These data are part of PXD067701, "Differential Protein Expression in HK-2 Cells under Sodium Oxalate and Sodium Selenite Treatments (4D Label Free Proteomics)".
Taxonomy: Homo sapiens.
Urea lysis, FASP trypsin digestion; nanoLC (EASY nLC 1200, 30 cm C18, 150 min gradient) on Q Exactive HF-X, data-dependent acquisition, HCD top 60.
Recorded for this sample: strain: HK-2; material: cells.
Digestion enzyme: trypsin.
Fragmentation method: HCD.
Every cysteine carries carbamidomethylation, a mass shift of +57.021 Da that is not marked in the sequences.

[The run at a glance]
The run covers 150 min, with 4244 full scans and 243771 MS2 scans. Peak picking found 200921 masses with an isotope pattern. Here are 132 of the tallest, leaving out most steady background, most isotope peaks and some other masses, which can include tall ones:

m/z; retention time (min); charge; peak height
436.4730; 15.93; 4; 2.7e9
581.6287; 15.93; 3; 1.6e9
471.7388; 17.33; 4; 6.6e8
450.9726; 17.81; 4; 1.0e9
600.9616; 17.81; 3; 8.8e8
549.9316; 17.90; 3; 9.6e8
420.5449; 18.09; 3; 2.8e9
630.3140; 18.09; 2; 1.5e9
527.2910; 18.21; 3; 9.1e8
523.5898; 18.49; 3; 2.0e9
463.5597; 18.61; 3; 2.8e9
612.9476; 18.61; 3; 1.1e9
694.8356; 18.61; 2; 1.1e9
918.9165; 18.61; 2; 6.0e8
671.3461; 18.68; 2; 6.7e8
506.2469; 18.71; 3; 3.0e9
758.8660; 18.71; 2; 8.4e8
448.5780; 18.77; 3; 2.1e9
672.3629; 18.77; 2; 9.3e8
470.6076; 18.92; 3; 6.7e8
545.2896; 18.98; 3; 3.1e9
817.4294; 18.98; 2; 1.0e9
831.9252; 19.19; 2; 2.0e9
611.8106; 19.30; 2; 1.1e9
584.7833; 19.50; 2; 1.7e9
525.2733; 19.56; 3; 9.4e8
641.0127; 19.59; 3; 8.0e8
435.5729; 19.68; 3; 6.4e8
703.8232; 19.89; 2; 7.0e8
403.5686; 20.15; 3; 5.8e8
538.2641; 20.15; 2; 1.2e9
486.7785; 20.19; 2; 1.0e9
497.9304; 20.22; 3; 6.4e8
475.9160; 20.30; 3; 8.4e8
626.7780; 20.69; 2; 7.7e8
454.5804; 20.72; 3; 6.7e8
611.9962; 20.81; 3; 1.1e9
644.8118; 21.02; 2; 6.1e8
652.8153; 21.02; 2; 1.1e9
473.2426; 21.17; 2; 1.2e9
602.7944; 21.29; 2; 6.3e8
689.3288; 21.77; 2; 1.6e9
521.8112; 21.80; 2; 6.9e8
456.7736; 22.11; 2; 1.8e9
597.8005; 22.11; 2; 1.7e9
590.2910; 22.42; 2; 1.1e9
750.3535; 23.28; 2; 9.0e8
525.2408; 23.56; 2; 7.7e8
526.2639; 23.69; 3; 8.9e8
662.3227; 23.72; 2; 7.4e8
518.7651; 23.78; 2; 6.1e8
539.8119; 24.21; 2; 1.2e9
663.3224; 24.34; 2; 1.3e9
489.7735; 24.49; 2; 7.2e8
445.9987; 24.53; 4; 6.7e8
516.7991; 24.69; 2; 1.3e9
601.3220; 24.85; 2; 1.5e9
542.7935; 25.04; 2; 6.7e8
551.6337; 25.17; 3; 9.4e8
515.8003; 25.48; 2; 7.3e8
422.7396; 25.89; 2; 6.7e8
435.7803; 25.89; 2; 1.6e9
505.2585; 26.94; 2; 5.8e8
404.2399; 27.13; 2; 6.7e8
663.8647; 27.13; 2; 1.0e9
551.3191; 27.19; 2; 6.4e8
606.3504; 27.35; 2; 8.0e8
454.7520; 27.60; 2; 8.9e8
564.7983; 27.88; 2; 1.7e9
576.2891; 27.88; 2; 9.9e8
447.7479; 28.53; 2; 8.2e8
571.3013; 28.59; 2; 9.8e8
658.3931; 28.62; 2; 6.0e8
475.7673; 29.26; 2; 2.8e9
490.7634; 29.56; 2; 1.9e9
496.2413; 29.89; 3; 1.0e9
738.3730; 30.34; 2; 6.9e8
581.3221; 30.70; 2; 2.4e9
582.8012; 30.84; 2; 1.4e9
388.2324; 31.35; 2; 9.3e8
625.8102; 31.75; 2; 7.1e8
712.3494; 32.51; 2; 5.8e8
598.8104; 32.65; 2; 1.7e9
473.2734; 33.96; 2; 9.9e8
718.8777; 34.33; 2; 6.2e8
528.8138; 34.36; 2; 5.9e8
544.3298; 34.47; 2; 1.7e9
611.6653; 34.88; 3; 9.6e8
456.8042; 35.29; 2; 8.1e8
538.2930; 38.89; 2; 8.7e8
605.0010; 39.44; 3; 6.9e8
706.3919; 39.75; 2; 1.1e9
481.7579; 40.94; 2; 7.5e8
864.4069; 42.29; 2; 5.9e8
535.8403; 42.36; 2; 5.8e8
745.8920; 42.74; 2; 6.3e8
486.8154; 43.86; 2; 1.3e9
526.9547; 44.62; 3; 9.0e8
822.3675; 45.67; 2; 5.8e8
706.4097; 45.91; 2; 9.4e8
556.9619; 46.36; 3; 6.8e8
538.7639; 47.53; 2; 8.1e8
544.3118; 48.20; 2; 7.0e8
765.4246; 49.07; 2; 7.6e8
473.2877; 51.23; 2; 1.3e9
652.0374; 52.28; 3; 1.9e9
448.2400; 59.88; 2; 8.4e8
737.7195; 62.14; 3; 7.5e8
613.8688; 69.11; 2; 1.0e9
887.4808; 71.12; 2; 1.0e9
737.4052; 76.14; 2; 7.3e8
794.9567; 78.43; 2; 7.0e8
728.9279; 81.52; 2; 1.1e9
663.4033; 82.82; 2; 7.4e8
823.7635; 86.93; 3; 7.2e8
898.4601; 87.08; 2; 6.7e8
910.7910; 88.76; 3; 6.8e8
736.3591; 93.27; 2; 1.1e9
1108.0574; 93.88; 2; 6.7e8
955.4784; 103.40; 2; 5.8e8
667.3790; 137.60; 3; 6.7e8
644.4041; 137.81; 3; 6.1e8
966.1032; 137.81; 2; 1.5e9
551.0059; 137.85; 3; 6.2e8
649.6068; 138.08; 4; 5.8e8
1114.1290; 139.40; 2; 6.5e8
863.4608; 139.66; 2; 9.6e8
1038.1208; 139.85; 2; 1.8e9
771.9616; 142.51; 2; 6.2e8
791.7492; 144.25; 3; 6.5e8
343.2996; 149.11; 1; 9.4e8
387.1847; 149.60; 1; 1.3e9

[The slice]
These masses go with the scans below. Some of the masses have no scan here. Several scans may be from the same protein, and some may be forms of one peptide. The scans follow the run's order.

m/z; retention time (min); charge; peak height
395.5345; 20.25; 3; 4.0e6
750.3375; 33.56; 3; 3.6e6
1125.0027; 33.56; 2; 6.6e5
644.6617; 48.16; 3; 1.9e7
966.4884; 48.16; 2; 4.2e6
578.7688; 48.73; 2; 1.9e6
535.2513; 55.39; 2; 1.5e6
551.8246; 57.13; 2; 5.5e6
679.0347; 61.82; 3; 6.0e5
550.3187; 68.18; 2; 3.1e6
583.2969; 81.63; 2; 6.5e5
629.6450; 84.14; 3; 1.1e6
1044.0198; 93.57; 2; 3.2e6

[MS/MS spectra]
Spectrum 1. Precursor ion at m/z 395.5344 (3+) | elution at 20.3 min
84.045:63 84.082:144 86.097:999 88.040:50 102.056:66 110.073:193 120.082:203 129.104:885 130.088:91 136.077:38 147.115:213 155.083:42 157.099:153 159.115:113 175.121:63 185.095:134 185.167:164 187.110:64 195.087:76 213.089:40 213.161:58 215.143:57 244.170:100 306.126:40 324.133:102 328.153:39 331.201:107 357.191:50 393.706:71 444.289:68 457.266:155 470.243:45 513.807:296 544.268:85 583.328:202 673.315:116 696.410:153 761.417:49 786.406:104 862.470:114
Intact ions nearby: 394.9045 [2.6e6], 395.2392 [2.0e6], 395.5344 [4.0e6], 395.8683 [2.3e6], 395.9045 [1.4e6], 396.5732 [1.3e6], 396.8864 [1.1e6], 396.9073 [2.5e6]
Ion assignments: imm E-18 (84.045), imm L/I (86.097), a1 (88.040), imm E (102.056), imm H (110.073), y1 (175.121), a2 (185.095), b2 (213.089), y5-18(2+) (328.153), y9(3+) (357.191), y6(2+) (393.706), y4 (544.268), y5 (673.315), y6 (786.406)
Proposed peptide: DPSVIETHMR
Conf.: 0.99
Not ruled out: none

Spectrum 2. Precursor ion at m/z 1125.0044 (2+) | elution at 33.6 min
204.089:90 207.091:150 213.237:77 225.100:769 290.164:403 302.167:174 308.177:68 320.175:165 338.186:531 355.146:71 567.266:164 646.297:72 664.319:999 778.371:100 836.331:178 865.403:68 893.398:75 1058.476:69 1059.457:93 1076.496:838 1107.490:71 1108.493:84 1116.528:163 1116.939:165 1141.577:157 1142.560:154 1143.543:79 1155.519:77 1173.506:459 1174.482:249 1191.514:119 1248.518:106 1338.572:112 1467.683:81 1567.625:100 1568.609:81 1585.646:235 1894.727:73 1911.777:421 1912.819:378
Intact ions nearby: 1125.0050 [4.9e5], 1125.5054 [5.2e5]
Ion assignments: b2-18 (207.091), b2 (225.100), b3-18 (320.175), b3 (338.186), int PPC (355.146), y4 (567.266), y5 (664.319), y6 (778.371), y7 (865.403), b8-18 (893.398), b9 (1058.476), y9-17 (1059.457), y9 (1076.496), b10 (1173.506), y10-17 (1174.482), y10 (1191.514), y11 (1338.572), b14 (1585.646), y16 (1911.777)
Proposed peptide: HSIPSEMEFDPNSNPPCYK
Conf.: 0.90
Not ruled out: none

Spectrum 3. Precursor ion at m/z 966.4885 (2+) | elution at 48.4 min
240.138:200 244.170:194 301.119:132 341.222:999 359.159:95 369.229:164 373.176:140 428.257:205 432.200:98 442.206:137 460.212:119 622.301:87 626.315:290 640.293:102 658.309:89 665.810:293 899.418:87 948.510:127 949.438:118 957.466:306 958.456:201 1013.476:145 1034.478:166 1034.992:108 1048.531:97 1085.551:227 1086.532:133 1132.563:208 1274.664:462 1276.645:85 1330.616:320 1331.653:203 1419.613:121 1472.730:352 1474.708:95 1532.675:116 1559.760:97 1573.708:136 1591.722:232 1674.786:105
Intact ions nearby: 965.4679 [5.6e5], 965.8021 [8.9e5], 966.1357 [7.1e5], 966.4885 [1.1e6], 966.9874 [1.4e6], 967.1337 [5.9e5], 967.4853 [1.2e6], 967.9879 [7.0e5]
Ion assignments: b2-18 (240.138), y2 (244.170), y3 (341.222), b3 (373.176), y4 (428.257), b4-18 (442.206), b4 (460.212), b6-18 (640.293), b6 (658.309), prec-18(2+) (957.466), y9 (1048.531), y11 (1274.664), y13 (1472.730), y14 (1559.760), b14-18 (1573.708), b14 (1591.722), y15 (1674.786)
Proposed peptide: EKDSPTPETFQMLSPPK
Conf.: 0.99
Not ruled out: none

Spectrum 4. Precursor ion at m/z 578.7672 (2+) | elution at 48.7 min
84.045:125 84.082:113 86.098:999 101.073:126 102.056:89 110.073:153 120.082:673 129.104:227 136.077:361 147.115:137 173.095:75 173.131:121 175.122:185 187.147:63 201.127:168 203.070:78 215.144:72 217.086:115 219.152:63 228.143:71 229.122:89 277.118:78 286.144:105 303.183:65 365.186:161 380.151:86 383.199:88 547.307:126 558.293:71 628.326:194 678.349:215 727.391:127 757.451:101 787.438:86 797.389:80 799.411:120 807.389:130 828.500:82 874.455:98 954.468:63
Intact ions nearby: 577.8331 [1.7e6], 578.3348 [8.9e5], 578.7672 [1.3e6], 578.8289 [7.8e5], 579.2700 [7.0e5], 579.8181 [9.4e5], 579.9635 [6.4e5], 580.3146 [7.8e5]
Ion assignments: imm E-18 (84.045), imm L/I (86.098), imm Q (101.073), imm E (102.056), imm F (120.082), y1 (175.122), b2 (203.070), y2 (303.183), y4 (547.307), y5 (678.349), y6 (807.389), y7 (954.468)
Proposed peptide: SDFEMMLQR
Conf.: 0.99
Not ruled out: none

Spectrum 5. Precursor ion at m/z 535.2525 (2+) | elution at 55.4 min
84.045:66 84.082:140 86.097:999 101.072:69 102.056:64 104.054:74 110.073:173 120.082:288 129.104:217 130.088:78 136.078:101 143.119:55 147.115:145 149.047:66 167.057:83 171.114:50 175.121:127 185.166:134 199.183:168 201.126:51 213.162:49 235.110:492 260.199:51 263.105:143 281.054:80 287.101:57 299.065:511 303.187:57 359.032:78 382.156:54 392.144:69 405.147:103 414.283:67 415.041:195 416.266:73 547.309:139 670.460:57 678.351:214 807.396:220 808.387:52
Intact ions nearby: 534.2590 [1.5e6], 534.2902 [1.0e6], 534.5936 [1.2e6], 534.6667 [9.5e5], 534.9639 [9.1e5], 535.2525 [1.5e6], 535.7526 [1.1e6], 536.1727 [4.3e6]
Compared with scan 4, the neutral mass is about 87.03 Da lighter. The peaks in common include that scan's y1, y4, y5 and y6.
Ion assignments: imm E-18 (84.045), imm L/I (86.097), imm Q (101.072), imm E (102.056), imm M (104.054), imm F (120.082), y1 (175.121), a2 (235.110), b2 (263.105), y3 (416.266), y4 (547.309), y5 (678.351), y6 (807.396)
Proposed peptide: DFEMMLQR
Conf.: 0.99
Not ruled out: none

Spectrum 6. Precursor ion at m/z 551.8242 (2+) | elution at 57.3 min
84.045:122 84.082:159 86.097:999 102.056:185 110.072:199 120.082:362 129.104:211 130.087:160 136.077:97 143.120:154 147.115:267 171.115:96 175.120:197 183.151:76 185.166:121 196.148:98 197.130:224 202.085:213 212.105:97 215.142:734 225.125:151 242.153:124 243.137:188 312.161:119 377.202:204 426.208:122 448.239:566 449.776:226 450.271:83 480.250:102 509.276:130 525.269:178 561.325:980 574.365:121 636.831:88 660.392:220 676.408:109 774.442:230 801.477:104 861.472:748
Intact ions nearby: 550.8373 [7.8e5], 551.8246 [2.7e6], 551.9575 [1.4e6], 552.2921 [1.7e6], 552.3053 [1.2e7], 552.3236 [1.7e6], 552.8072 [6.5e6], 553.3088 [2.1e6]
Ion assignments: imm K-17 (84.082), imm L/I (86.097), imm F (120.082), y1-18 (129.104), y1-17 (130.087), y1 (147.115), y8(2+) (449.776), y5 (574.365), y7 (801.477)
Proposed peptide: FGPNLLNTVK
Conf.: 0.75
Not ruled out: none

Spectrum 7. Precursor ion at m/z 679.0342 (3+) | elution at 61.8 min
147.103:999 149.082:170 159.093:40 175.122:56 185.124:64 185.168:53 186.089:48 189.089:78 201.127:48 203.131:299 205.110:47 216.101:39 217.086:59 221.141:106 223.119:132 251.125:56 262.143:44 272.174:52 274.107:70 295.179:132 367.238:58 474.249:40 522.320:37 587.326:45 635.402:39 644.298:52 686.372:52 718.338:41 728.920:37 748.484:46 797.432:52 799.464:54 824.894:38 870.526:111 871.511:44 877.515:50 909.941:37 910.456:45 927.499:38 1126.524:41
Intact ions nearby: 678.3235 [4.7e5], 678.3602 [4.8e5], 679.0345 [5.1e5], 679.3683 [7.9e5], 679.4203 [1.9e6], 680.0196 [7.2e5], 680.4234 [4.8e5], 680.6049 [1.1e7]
Ion assignments: y1 (175.122), a2 (251.125), y2 (272.174), y4 (522.320), y5 (635.402), b10(2+) (644.298), y12(2+) (728.920), y6 (748.484), y13(2+) (797.432), y7 (877.515)
Proposed peptide: MFYHISLEHEILLHPR
Conf.: 0.90
Not ruled out: none

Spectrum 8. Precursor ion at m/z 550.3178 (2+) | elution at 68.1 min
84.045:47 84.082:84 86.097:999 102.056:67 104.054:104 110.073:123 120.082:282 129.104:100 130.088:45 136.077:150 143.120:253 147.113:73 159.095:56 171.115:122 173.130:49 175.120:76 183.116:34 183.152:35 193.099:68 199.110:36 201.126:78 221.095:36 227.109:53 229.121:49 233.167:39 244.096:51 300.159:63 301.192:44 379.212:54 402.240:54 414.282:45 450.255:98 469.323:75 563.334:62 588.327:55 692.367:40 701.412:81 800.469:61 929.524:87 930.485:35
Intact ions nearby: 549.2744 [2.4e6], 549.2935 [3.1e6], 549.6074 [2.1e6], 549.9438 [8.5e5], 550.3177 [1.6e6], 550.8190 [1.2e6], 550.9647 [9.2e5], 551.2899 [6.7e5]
Ion assignments: imm E-18 (84.045), imm K-17 (84.082), imm L/I (86.097), imm E (102.056), y1-18 (129.104), y1-17 (130.088), a2 (143.120), y1 (147.113), imm W (159.095), b2 (171.115), int EV-28 (201.126), int EV (229.121), b3 (300.159), y3 (301.192), y4 (402.240), y5 (588.327), y6 (701.412), y7 (800.469), y8 (929.524)
Proposed peptide: GIEVLWTGPK
Conf.: 0.99
Not ruled out: none

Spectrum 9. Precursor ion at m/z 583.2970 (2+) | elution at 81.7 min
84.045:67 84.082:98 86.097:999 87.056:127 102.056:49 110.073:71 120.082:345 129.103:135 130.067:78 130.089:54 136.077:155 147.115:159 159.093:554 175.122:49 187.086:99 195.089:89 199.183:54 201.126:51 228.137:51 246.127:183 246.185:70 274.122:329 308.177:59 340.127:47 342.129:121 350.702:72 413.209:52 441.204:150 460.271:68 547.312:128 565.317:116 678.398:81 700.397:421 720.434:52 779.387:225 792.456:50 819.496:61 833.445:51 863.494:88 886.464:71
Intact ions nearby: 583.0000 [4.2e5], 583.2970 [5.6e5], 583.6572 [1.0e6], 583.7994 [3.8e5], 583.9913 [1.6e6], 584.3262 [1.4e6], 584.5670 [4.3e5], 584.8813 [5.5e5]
Ion assignments: imm E-18 (84.045), imm K-17 (84.082), imm L/I (86.097), imm E (102.056), imm F (120.082), y1-18 (129.103), y1-17 (130.089), y1 (147.115), imm W (159.093), a2 (246.127), b2 (274.122), y6 (779.387)
Proposed peptide: SWIPFMQEK
Conf.: 0.30
Not ruled out: none

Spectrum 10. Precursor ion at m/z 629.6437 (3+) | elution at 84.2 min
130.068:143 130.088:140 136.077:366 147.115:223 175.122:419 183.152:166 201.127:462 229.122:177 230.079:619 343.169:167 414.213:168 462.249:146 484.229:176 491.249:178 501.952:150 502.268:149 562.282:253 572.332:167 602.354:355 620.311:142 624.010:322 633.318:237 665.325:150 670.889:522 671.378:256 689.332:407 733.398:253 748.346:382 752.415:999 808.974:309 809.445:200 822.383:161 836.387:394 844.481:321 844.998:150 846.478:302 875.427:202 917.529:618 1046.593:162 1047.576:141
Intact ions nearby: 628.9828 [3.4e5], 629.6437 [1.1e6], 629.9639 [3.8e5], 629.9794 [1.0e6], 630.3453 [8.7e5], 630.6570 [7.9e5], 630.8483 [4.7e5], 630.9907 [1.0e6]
Ion assignments: y1 (175.122), y10(2+) (562.282), y6 (689.332), y7 (836.387)
Proposed peptide: NTFSQSVSSLFGEDNVR
Conf.: 0.75
Not ruled out: none

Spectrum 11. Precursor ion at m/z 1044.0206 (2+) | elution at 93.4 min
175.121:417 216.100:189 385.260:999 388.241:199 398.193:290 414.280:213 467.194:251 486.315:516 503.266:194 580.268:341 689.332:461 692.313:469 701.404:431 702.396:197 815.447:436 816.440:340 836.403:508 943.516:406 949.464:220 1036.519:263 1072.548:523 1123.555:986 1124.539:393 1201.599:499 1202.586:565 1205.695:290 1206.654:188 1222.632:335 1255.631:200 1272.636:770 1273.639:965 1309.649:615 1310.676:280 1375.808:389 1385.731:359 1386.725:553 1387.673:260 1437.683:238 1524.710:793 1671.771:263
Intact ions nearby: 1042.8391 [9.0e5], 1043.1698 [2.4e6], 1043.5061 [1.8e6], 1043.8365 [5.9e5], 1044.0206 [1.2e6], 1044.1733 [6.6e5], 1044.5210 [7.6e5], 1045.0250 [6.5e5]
Ion assignments: y1 (175.121), y3 (388.241), y4 (503.266), y6 (689.332), y7 (836.403), y8 (949.464), y9 (1036.519), y10 (1123.555), y11 (1222.632), y12 (1309.649), y13 (1437.683), y14 (1524.710), y15 (1671.771)
Proposed peptide: TVNTFSQSVSSLFGEDNVR
Conf.: 0.99
Not ruled out: none
Likely also present: YACSPLPSYLEGSGCVIAEEQNSQTPLR, charge 3, m/z 1042.84; its peaks: y3 (385.260), b6 (692.313), y6 (701.404), y7 (815.447), y9 (1072.548), y10 (1201.599), y11 (1272.636)

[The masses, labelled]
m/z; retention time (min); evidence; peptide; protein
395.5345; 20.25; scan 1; DPSVIETHMR; MANEA
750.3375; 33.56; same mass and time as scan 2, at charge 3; HSIPSEMEFDPNSNPPCYK; POLR2G
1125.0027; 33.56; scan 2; HSIPSEMEFDPNSNPPCYK; POLR2G
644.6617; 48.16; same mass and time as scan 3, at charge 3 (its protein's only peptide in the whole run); EKDSPTPETFQMLSPPK; PLOD2 (or a close relative) (rests on one peptide)
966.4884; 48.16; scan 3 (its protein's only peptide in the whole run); EKDSPTPETFQMLSPPK; PLOD2 (or a close relative) (rests on one peptide)
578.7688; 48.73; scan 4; SDFEMMLQR; IWS1
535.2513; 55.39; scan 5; DFEMMLQR; IWS1
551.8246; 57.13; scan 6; FGPNLLNTVK (uncertain); POLR2G, if the peptide is right
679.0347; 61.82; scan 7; MFYHISLEHEILLHPR; POLR2G
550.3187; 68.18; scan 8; GIEVLWTGPK; OGA
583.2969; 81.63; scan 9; SWIPFMQEK (only a guess); OGA, if the peptide is right
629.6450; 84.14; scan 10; NTFSQSVSSLFGEDNVR (uncertain); BRI3BP, if the peptide is right
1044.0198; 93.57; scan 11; TVNTFSQSVSSLFGEDNVR; BRI3BP

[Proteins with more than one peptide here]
- Scans 2 and 7: 2 peptides of DNA-directed RNA polymerase II subunit RPB7 (POLR2G, P62487). These scans cover residues 1-16 and 111-129 of its 172 residues. Scan 6 may belong here too.
- Scans 4 and 5: 2 peptides of Protein IWS1 homolog (IWS1, Q96ST2). These scans cover residues 527-535 of its 819 residues.